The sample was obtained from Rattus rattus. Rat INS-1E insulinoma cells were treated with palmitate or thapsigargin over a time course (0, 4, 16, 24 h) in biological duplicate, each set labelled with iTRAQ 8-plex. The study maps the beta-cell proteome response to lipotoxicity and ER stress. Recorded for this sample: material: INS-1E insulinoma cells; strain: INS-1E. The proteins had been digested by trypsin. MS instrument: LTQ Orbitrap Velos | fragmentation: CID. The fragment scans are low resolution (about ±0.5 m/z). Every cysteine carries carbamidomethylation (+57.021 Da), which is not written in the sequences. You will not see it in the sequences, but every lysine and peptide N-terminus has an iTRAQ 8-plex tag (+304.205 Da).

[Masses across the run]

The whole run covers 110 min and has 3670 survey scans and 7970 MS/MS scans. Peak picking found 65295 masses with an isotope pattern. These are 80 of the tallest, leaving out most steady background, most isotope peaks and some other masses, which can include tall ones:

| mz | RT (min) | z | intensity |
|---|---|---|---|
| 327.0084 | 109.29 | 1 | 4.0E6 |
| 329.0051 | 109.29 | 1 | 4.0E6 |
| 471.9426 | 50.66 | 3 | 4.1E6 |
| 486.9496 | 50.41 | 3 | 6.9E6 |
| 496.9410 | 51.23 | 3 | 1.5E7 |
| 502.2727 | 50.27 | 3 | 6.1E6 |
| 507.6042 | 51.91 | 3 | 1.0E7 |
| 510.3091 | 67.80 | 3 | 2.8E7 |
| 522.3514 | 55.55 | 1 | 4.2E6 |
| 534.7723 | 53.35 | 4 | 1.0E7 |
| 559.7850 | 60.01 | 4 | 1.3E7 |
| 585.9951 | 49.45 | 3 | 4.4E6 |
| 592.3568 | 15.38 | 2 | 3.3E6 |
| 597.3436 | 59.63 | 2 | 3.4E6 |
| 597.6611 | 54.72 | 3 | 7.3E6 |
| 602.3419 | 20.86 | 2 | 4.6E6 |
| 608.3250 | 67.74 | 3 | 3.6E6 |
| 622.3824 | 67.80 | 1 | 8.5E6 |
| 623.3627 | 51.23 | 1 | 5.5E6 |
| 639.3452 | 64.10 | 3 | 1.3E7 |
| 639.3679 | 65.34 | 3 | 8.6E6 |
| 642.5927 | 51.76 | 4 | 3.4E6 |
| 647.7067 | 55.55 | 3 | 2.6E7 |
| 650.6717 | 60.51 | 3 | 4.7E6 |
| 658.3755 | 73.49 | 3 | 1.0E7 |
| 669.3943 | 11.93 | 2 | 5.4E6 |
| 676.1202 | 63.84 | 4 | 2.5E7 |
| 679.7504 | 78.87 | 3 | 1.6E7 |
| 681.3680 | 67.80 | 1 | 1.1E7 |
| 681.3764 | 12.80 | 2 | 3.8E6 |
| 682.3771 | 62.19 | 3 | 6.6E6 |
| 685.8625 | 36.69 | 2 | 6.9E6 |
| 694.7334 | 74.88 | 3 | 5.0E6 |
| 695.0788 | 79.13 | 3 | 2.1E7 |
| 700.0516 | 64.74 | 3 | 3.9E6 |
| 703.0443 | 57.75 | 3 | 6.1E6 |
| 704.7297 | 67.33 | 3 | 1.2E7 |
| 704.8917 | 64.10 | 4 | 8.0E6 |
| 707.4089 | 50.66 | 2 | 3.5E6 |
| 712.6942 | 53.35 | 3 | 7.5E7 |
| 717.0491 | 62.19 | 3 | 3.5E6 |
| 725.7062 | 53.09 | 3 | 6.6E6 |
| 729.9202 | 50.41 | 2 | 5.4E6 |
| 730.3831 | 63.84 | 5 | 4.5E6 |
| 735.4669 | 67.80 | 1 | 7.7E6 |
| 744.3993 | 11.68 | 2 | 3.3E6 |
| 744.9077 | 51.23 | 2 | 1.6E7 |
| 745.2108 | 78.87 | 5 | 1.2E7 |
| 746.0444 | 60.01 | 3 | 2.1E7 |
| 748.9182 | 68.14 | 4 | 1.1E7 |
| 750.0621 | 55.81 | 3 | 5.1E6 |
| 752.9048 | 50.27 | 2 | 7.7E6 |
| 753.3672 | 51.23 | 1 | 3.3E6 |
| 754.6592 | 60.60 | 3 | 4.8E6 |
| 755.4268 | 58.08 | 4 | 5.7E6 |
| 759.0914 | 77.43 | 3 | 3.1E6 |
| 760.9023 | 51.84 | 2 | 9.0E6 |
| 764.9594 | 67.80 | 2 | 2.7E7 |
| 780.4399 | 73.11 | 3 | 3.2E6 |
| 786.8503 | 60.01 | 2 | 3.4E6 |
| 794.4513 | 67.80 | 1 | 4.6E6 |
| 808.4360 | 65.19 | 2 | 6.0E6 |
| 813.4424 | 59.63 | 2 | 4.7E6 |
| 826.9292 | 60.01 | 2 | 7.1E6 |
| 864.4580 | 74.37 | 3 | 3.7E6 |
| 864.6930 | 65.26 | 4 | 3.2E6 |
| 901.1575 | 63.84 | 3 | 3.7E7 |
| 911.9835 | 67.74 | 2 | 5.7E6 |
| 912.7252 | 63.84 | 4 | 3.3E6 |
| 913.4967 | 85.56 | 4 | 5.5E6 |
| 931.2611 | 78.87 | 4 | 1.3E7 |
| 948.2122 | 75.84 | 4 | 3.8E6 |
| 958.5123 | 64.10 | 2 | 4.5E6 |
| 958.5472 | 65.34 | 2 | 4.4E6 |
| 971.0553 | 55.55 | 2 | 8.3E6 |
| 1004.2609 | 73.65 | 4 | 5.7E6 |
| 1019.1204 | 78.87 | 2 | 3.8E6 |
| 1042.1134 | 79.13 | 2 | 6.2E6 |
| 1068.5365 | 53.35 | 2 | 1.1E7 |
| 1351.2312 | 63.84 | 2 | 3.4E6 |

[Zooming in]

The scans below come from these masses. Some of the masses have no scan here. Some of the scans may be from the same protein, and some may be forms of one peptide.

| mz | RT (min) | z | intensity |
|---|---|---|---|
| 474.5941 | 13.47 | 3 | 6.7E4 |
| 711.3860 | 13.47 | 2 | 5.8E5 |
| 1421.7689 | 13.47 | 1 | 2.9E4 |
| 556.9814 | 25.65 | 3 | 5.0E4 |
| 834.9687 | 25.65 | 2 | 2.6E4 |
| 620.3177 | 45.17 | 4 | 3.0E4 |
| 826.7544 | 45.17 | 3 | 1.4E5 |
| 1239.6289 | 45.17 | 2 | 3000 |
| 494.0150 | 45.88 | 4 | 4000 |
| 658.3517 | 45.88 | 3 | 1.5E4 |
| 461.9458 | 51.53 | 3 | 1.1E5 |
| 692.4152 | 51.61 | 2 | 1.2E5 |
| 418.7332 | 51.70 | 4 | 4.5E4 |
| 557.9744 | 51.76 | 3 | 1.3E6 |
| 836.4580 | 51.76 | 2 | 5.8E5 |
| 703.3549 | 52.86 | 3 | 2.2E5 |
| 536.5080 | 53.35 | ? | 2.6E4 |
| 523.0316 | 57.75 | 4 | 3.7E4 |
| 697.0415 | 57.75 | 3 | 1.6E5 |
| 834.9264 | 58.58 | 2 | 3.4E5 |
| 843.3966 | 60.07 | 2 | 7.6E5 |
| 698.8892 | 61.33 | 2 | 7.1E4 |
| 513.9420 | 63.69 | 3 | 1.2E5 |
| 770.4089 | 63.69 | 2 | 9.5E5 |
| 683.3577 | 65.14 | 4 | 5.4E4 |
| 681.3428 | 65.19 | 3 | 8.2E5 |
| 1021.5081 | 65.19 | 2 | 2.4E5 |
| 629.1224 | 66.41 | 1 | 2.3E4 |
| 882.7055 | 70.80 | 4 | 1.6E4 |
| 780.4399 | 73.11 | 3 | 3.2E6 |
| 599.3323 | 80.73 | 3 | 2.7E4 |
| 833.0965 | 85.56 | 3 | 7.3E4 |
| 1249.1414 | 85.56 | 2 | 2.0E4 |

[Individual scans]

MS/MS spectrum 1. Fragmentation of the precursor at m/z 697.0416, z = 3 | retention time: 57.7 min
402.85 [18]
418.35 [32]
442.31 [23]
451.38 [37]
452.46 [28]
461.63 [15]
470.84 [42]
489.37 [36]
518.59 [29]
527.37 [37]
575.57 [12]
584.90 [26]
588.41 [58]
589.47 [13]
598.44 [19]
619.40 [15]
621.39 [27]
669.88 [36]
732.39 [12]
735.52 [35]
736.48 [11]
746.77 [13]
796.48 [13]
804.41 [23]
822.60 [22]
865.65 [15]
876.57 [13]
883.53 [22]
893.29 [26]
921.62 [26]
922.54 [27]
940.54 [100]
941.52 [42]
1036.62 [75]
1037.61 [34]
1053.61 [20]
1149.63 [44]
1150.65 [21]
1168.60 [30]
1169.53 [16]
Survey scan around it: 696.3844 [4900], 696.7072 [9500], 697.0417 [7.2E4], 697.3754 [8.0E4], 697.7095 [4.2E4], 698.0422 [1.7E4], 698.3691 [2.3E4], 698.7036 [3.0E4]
Best match: M(ox)TGWSGLFIEVPLYR, high
Source protein: Acyl-coenzyme A oxidase (Acoxl, A0ABK0LPK5, Rattus norvegicus)
Peak identities: b5^2+ 442.31, y3 451.38, b7-H2O^2+ or y8^2+ 518.59, b7^2+ 527.37, y9^2+ 575.57, b4 796.48, b13^2+ 876.57, b5 883.53, b6-H2O 922.54, b6 940.54, b6 iso1 941.52, y8 1036.62, y8 iso1 1037.61, b7 1053.61, y9 1149.63, y9 iso1 1150.65

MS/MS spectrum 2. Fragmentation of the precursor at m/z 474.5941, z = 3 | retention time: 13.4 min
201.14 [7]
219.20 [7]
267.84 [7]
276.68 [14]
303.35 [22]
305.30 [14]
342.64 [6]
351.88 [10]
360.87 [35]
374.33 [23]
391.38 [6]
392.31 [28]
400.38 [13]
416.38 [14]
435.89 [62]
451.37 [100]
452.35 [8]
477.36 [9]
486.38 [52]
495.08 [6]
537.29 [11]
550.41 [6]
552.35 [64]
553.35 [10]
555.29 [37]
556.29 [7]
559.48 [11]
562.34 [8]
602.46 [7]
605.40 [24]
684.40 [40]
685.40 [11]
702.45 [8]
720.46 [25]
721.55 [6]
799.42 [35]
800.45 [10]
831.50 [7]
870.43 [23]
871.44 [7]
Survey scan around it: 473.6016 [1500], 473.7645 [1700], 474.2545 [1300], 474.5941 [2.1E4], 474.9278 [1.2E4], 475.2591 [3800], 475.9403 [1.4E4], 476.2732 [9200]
Best match: SYEDATK, very high
Source protein: Replication protein A subunit (Rpa1, Q7TP21, Rattus norvegicus)
Peak identities: y2^2+ 276.68, y4-H2O^2+ 360.87, b4-H2O^2+ 391.38, b1 392.31, b4^2+ 400.38, b5^2+ 435.89, y1 451.37, y1 iso1 452.35, b6-H2O^2+ 477.36, b6^2+ 486.38, b2-H2O 537.29, y2 552.35, y2 iso1 553.35, b2 555.29, b2 iso1 556.29, y3-H2O 605.40, b3 684.40, b3 iso1 685.40, y4-H2O 720.46, y4-H2O iso1 721.55, b4 799.42, b4 iso1 800.45, b5 870.43, b5 iso1 871.44

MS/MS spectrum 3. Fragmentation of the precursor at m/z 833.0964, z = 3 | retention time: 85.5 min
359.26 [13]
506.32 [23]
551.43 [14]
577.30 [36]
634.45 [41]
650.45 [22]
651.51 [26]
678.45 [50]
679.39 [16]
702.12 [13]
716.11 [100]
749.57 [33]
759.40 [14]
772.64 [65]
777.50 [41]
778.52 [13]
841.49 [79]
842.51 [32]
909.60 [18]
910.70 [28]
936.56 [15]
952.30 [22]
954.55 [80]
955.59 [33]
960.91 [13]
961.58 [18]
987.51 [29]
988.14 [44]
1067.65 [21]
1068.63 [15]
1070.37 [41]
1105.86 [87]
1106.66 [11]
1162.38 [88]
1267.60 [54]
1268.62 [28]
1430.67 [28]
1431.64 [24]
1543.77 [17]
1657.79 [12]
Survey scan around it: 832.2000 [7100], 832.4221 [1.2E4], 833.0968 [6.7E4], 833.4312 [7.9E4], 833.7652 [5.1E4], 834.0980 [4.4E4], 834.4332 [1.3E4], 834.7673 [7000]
Best match: FVVVCGDGEYIIYTAM(ox)ALR, very high
Source protein: Coatomer subunit beta' (Copb2, O35142, Rattus norvegicus)
Peak identities: y3 359.26, y4 506.32, b2 551.43, y5 577.30, b9^2+ 634.45, b3 650.45, y6 678.45, y6 iso1 679.39, b10^2+ 716.11, b4 749.57, b11^2+ 772.64, y7 841.49, y7 iso1 842.51, b5 909.60, b13^2+ 910.70, y8-H2O 936.56, b14-H2O^2+ 952.30, y8 954.55, y8 iso1 955.59, b14^2+ 960.91, b15-H2O^2+ 987.51, y9 1067.65, y9 iso1 1068.63, b16^2+ 1070.37, b17^2+ 1105.86, b18^2+ 1162.38, b9 1267.60, b9 iso1 1268.62, b10 1430.67, b10 iso1 1431.64, b11 1543.77

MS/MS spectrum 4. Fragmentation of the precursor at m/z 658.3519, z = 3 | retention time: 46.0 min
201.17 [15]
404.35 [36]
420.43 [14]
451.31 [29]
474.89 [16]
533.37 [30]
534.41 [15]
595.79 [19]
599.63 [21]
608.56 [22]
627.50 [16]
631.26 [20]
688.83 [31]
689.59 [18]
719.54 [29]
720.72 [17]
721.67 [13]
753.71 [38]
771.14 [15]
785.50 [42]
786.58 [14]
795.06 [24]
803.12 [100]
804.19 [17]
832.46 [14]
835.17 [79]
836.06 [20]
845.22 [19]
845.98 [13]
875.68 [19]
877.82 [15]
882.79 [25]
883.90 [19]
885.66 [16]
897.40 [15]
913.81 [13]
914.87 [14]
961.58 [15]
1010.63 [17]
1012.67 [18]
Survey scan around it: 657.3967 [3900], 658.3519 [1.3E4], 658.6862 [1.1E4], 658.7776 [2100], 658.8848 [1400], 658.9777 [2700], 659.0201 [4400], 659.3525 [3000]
Best match: VEGELEEM(ox)ERK, very high
Source protein: Myosin-10 (Myh10, Q9JLT0, Rattus norvegicus)
Peak identities: b1 404.35, y1 451.31, b2 533.37, b4 or y3-NH3 719.54, y10^2+ 785.50, b5 832.46, b6 961.58, y5 1012.67

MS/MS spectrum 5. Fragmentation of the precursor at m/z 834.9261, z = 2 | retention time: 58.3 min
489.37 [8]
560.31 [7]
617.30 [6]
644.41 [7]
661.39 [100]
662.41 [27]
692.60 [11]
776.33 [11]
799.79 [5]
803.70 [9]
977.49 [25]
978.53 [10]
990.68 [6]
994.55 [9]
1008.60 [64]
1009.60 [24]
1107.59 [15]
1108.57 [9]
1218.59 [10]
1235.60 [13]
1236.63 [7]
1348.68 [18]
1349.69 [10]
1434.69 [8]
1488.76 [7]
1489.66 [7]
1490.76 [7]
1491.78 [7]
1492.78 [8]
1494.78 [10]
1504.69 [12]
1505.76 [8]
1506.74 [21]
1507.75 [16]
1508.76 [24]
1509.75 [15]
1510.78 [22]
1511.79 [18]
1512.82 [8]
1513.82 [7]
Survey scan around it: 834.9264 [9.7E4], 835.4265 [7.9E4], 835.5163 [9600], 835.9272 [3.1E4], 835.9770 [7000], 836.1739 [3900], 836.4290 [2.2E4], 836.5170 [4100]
Best match: QEVM(ox)ISDLEER, low
Source protein: Myosin-10 (Myh10, Q9JLT0, Rattus norvegicus), if the peptide is right
Peak identities: b3-NH3 644.41, y5 or b3 661.39, y8 or b6 1008.60, y9 1107.59, y9 iso1 1108.57, y10-H2O 1218.59, b9-NH3 1348.68, b9-NH3 iso1 1349.69, b10 1494.78

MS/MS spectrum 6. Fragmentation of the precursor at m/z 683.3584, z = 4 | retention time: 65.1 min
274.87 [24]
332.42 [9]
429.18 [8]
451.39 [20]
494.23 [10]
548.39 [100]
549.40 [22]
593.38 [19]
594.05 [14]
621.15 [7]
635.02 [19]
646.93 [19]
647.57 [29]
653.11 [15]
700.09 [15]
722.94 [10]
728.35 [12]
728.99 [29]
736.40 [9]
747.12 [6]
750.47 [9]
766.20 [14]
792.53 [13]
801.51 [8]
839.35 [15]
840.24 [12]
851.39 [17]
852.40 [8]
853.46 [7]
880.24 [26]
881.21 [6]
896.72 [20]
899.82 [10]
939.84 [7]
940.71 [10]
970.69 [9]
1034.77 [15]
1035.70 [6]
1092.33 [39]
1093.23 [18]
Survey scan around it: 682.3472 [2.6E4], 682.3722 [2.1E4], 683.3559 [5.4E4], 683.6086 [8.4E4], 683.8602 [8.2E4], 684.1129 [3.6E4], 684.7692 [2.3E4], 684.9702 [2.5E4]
Best match: GEM(ox)DKFPTFNFEDPK, very high
Source protein: ATP synthase peripheral stalk subunit F6, mitochondrial (Atp5pf, P21571, Rattus norvegicus)
Peak identities: y2^2+ 274.87, y3^2+ 332.42, y1 451.39, y2 548.39, y2 iso1 549.40, b5^2+ 593.38, y9^2+ 700.09, b8^2+ 766.20, y4 792.53, b9^2+ 839.35, b10^2+ 896.72, y5 939.84, b12^2+ 1034.77, b13^2+ 1092.33

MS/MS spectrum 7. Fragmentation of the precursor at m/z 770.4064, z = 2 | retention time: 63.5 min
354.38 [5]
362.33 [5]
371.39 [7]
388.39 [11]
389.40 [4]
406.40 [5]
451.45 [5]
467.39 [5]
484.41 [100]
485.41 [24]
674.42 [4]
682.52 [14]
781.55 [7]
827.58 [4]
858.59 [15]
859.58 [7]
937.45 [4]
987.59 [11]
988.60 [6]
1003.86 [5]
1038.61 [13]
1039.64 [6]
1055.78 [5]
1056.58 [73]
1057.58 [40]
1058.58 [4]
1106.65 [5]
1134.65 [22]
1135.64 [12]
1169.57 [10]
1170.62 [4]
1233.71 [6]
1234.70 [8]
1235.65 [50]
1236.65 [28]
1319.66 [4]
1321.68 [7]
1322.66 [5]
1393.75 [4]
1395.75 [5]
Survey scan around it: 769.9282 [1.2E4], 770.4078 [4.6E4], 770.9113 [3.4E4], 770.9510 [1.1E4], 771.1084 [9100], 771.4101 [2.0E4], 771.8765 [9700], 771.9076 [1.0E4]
Best match: TFEVCDLPVR, very high
Source protein: Coatomer subunit beta' (Copb2, O35142, Rattus norvegicus)
Peak identities: y3-NH3 354.38, y3 371.39, b1 406.40, y4-NH3 467.39, y4 484.41, y4 iso1 485.41, b3 682.52, b4 781.55, y7 858.59, y7 iso1 859.58, y8 987.59, y8 iso1 988.60, b6-H2O 1038.61, b6-H2O iso1 1039.64, b6 1056.58, b6 iso1 1057.58, y9 1134.65, y9 iso1 1135.64, b7 1169.57, b7 iso1 1170.62

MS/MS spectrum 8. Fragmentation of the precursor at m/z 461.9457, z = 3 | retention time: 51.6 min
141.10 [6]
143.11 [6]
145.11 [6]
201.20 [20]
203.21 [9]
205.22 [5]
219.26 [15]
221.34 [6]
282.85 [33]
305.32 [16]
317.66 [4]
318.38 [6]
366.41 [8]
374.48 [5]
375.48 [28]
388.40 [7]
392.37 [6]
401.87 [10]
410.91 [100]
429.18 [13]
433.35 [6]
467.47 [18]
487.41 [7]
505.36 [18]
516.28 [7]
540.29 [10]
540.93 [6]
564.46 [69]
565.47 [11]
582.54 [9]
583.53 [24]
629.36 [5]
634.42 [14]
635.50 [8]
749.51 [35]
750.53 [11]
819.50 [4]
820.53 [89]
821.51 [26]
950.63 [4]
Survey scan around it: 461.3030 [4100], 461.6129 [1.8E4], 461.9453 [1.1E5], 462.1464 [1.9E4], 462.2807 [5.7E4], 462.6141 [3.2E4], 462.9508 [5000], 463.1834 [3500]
Best match: SLEDALK, very high
Source protein: Kinetochore associated 1 (Kntc1, A0A8I6G9X6, Rattus norvegicus)
Peak identities: y2^2+ 282.85, y3^2+ 318.38, b4-H2O^2+ 366.41, b4^2+ 375.48, b1 392.37, b5-H2O^2+ 401.87, b5^2+ 410.91, y1-H2O 433.35, b6^2+ 467.47, b2-H2O 487.41, b2 505.36, y2 564.46, y2 iso1 565.47, b3 634.42, b4 749.51, b5 820.53, b5 iso1 821.51

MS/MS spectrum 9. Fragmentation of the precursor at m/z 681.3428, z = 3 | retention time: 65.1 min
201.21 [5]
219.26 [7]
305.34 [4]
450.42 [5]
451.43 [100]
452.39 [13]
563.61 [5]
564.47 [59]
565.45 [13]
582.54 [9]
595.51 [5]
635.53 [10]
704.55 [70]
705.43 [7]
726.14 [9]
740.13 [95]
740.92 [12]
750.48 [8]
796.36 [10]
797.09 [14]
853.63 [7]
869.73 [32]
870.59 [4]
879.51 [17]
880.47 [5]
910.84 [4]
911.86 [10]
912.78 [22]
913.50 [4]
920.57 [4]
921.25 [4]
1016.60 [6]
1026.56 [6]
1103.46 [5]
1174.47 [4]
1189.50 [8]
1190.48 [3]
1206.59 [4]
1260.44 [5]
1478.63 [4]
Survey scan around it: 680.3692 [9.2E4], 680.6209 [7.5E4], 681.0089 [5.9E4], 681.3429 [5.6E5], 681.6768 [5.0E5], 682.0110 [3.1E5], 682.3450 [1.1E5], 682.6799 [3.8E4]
Best match: M(ox)VSSEDHGEDALK, high
Source protein: Double zinc ribbon and ankyrin repeat-containing protein 1 (Dzank1, D4A039, Rattus norvegicus)
Peak identities: y1 451.43, y2 564.47, y2 iso1 565.45, b8^2+ 582.54, y3 635.53, b10^2+ 704.55, b11^2+ 740.13, y4 750.48, b12^2+ or y12^2+ 796.36, y5 879.51, y5 iso1 880.47, b11 1478.63

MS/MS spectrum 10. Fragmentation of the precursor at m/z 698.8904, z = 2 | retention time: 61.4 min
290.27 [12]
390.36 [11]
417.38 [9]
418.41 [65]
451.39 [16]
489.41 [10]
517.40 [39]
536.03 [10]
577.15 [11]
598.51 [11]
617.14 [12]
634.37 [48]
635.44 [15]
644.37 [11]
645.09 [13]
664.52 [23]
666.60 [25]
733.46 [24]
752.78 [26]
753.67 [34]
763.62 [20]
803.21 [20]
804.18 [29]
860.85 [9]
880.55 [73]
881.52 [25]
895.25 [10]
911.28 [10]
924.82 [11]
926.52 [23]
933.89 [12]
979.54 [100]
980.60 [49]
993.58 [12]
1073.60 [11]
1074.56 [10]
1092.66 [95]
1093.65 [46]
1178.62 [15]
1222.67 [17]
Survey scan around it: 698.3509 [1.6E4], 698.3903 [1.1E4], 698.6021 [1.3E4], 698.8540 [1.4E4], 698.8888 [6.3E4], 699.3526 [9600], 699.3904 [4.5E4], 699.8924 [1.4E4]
Best match: LVFVGASEDR, very high
Source protein: Peroxisomal ATPase PEX6 (Pex6, P54777, Rattus norvegicus)
Peak identities: y2 290.27, a1 390.36, b1 418.41, a2 489.41, b2 517.40, y6 634.37, y6 iso1 635.44, b3 664.52, y7 733.46, b4 763.62, y8 880.55, y8 iso1 881.52, y9 979.54, y9 iso1 980.60, b9 1222.67

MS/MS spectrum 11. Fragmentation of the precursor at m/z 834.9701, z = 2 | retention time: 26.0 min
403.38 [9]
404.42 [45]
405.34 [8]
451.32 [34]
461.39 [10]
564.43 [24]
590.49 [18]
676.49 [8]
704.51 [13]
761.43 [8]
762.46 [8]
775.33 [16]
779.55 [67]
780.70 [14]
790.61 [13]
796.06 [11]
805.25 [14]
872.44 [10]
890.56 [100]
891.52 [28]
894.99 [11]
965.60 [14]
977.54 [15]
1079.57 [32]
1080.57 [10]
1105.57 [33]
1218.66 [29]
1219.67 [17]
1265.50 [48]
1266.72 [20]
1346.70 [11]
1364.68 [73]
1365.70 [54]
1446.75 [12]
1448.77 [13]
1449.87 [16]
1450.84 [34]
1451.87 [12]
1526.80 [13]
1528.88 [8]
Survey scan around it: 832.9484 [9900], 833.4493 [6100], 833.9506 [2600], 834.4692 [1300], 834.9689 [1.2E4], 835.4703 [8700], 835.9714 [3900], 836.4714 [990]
Best match: VGENADSQIK, very high
Source protein: Histone H1.0 (H1-0, P43278, Rattus norvegicus)
Peak identities: b1 404.42, b1 iso1 405.34, y1 451.32, b2 461.39, y2 564.43, b3 590.49, a4 676.49, b4 704.51, y4-H2O 761.43, b5 775.33, y4 779.55, y4 iso1 780.70, b6-H2O 872.44, b6 890.56, b6 iso1 891.52, y6 965.60, b7 977.54, y7 1079.57, y7 iso1 1080.57, b8 1105.57, b9 1218.66, b9 iso1 1219.67, y9 1265.50

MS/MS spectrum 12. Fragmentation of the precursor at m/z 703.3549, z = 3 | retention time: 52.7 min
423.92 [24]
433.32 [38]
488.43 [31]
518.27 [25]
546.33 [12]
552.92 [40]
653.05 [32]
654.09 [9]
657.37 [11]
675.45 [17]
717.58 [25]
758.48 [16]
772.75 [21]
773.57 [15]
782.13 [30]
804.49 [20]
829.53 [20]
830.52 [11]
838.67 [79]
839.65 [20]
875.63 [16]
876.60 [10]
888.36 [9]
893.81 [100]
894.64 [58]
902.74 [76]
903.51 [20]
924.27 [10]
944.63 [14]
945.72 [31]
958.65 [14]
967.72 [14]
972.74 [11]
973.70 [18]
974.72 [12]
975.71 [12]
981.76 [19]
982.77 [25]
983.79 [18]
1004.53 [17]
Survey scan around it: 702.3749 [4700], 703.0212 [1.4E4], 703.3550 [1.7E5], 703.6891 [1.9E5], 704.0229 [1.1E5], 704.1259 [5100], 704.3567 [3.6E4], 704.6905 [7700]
Best match: QLEEAEEEATRANASR, very high
Source protein: Myosin-10 (Myh10, Q9JLT0, Rattus norvegicus)
Peak identities: y8^2+ 423.92, b1 433.32, y9^2+ 488.43, y5 518.27, b2 546.33, y10^2+ 552.92, y12^2+ 653.05, y6-NH3 or b3-H2O 657.37, b3 675.45, y13^2+ 717.58, y7-NH3 758.48, y14^2+ 782.13, b4 804.49, y15^2+ 838.67, b5 875.63, b5 iso1 876.60, b13^2+ 888.36, b14^2+ 924.27, b15^2+ 967.72, b6 1004.53

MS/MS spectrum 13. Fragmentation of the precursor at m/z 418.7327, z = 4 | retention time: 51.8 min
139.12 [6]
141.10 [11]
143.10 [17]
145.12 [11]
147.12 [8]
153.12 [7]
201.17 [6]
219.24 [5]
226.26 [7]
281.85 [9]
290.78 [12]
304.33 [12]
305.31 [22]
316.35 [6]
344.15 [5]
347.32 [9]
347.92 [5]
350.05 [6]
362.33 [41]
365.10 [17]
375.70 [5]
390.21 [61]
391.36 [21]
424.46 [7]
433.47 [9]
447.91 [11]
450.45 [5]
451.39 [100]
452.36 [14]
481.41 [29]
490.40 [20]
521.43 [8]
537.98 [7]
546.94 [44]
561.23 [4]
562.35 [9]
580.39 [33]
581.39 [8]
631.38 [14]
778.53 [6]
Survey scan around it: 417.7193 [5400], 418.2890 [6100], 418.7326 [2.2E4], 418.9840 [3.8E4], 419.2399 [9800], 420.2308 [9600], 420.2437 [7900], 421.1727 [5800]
Best match: GGPDFSNLEK, very high
Source protein: NudC domain-containing protein 2 (Nudcd2, Q5M823, Rattus norvegicus)
Peak identities: y1^2+ 226.26, y2^2+ 290.78, y3^2+ 347.32, b1 362.33, b6-H2O^2+ 424.46, b6^2+ 433.47, y5^2+ 447.91, y1 451.39, y1 iso1 452.36, b7-H2O^2+ 481.41, b7^2+ 490.40, y6^2+ 521.43, b8-H2O^2+ 537.98, b8^2+ 546.94, y2-H2O 562.35, y2 580.39, y2 iso1 581.39, b4 631.38, b5 778.53

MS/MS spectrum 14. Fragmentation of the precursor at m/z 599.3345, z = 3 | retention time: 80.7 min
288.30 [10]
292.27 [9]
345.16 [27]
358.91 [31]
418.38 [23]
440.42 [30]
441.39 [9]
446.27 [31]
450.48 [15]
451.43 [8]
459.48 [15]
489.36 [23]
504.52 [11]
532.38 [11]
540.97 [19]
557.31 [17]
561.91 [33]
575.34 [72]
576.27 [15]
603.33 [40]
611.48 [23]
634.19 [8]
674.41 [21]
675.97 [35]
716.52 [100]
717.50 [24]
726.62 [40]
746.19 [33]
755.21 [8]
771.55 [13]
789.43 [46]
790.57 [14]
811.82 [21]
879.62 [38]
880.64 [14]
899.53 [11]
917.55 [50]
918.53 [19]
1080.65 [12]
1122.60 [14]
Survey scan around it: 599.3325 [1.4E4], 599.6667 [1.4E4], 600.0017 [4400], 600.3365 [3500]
Best match: LANLYQDVETGLR, very high
Source protein: Kinetochore associated 1 (Kntc1, A0A8I6G9X6, Rattus norvegicus)
Peak identities: y2 or y5^2+ 288.30, y3 345.16, b4^2+ 358.91, b1 418.38, b5^2+ 440.42, y4 446.27, y8-H2O^2+ 450.48, y8^2+ 459.48, b2 489.36, b6^2+ 504.52, y9^2+ 540.97, y5-H2O 557.31, b7^2+ 561.91, y5 575.34, y5 iso1 576.27, b3 603.33, b8^2+ 611.48, y6 674.41, b9^2+ 675.97, b4 716.52, b4 iso1 717.50, b10^2+ 726.62, b11-H2O^2+ 746.19, b11^2+ 755.21, y7 789.43, y7 iso1 790.57, b12^2+ 811.82, b5 879.62, b5 iso1 880.64, y8-H2O 899.53, y8 917.55, y8 iso1 918.53, y9 1080.65, b7 1122.60

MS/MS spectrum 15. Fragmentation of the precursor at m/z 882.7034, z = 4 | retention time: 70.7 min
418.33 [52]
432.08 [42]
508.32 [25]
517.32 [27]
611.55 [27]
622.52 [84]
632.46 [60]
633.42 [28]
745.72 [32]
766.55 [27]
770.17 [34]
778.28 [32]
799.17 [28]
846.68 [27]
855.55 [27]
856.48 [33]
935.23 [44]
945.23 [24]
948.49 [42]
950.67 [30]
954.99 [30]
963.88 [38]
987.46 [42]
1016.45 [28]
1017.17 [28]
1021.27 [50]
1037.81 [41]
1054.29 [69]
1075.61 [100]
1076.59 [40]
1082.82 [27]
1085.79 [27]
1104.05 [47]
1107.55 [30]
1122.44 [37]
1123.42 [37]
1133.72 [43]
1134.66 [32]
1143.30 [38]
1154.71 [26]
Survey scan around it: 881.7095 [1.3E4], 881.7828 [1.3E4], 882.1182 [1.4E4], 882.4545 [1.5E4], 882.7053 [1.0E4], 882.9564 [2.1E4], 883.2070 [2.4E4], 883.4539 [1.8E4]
Best match: LVDIICDKM(ox)NESLEPSSSPGSNGK + a sodium ion in place of a proton (+21.982 Da) (site open), moderate; LVDIICDKMNESLEPSSSP(ox)GSNGK with a sodium ion in place of a proton (+21.982 Da) (unlocalised), very low; LVDIICDKMNESLEP(ox)SSSPGSNGK, carrying a sodium ion in place of a proton (+21.982 Da) at an undetermined site, very low
These differ only in where the modification sits.
Source protein: GTP-binding protein Rab-3D (Rab3d, Q63942, Rattus norvegicus)
Peak identities under the best match: b1 418.33, y2 508.32, b2 517.32, y10^2+ 611.55, y3 622.52, b3 632.46, b3 iso1 633.42, b4 745.72, y5 766.55, y17^3+ 799.17, y6-NH3 846.68, y7 950.67, y8 1037.81, y9-NH3 1107.55, b7 1133.72, b7 iso1 1134.66

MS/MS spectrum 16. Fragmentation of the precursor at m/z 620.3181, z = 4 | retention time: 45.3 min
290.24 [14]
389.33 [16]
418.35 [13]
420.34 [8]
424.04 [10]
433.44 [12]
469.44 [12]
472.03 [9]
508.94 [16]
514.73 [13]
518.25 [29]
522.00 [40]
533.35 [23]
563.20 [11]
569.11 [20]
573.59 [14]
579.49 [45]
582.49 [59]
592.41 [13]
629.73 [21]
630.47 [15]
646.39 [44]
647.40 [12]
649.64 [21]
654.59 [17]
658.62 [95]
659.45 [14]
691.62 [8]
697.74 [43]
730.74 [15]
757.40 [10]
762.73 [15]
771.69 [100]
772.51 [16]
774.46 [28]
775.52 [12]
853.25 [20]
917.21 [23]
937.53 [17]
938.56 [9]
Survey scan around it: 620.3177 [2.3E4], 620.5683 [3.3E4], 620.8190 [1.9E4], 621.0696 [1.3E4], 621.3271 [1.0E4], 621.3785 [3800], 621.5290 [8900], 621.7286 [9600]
Best match: RLASGGPVDTGPEYQQEVDR, very high
Source protein: ATP synthase peripheral stalk subunit F6, mitochondrial (Atp5pf, P21571, Rattus norvegicus)
Peak identities: y2 290.24, y3 389.33, b6^2+ 424.04, a1 433.44, y7^2+ 469.44, y4 518.25, b8^2+ 522.00, b9^2+ 579.49, y9^2+ 582.49, y5 646.39, y5 iso1 647.40, b11-H2O^2+ 649.64, b11^2+ 658.62, y6-NH3 757.40, b13^2+ 771.69, y6 774.46, y6 iso1 775.52, b14^2+ 853.25, b15^2+ 917.21, y7 937.53, y7 iso1 938.56

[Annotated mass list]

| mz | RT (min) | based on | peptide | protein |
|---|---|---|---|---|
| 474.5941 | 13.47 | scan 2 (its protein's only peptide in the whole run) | SYEDATK | Rpa1 (rests on one peptide) |
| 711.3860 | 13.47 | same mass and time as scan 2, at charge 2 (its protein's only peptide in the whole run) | SYEDATK | Rpa1 (rests on one peptide) |
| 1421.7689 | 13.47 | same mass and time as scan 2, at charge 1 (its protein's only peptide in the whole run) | SYEDATK | Rpa1 (rests on one peptide) |
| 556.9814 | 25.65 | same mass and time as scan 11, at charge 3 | VGENADSQIK | H1-0 |
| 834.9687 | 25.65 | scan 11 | VGENADSQIK | H1-0 |
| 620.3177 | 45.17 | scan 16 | RLASGGPVDTGPEYQQEVDR | Atp5pf |
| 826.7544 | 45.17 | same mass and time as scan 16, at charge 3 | RLASGGPVDTGPEYQQEVDR | Atp5pf |
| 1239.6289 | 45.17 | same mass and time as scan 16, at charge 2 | RLASGGPVDTGPEYQQEVDR | Atp5pf |
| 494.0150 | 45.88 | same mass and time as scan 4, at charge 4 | VEGELEEM(ox)ERK | Myh10 |
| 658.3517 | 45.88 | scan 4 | VEGELEEM(ox)ERK | Myh10 |
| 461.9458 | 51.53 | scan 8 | SLEDALK | Kntc1 |
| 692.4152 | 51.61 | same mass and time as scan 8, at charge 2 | SLEDALK | Kntc1 |
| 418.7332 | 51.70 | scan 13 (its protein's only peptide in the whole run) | GGPDFSNLEK | Nudcd2 (rests on one peptide) |
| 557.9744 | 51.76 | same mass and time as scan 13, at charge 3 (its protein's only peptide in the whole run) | GGPDFSNLEK | Nudcd2 (rests on one peptide) |
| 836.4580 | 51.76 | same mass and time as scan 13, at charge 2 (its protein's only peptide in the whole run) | GGPDFSNLEK | Nudcd2 (rests on one peptide) |
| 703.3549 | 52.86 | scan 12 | QLEEAEEEATRANASR | Myh10 |
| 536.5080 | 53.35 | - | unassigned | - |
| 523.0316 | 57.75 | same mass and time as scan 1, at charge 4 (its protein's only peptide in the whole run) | M(ox)TGWSGLFIEVPLYR | Acoxl (rests on one peptide) |
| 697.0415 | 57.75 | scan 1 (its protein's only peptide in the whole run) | M(ox)TGWSGLFIEVPLYR | Acoxl (rests on one peptide) |
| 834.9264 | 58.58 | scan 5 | QEVM(ox)ISDLEER (only a guess) | Myh10, if the peptide is right |
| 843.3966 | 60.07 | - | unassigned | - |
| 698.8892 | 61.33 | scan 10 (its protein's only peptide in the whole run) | LVFVGASEDR | Pex6 (rests on one peptide) |
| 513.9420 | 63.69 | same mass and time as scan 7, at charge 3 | TFEVCDLPVR | Copb2 |
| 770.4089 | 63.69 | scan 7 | TFEVCDLPVR | Copb2 |
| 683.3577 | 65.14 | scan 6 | GEM(ox)DKFPTFNFEDPK | Atp5pf |
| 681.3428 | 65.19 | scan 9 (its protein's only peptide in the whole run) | M(ox)VSSEDHGEDALK | Dzank1 (rests on one peptide) |
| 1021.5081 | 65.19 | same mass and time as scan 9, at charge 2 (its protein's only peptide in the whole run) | M(ox)VSSEDHGEDALK | Dzank1 (rests on one peptide) |
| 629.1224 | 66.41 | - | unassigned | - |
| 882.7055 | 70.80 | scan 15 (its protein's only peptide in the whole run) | LVDIICDKM(ox)NESLEPSSSPGSNGK with a sodium ion in place of a proton (+21.982 Da) (unlocalised) (site uncertain) | Rab3d (rests on one peptide) |
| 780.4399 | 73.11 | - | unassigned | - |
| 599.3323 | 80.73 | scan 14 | LANLYQDVETGLR | Kntc1 |
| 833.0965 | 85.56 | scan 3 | FVVVCGDGEYIIYTAM(ox)ALR | Copb2 |
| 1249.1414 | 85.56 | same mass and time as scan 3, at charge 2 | FVVVCGDGEYIIYTAM(ox)ALR | Copb2 |

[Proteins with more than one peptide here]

- Scans 3 and 7: 2 peptides of Coatomer subunit beta' (Copb2, O35142, Rattus norvegicus). These scans cover residues 52-61 and 366-384 of its 905 residues.
- Scans 4 and 12: 2 peptides of Myosin-10 (Myh10, Q9JLT0, Rattus norvegicus). These scans cover residues 871-881 and 1885-1900 of its 1976 residues. Scan 5 may belong here too.
- Scans 6 and 16: 2 peptides of ATP synthase peripheral stalk subunit F6, mitochondrial (Atp5pf, P21571, Rattus norvegicus). These scans cover residues 54-73 and 85-99 of its 108 residues.
- Scans 8 and 14: 2 peptides of Kinetochore associated 1 (Kntc1, A0A8I6G9X6, Rattus norvegicus). These scans cover residues 876-882 and 1385-1397 of its 2205 residues.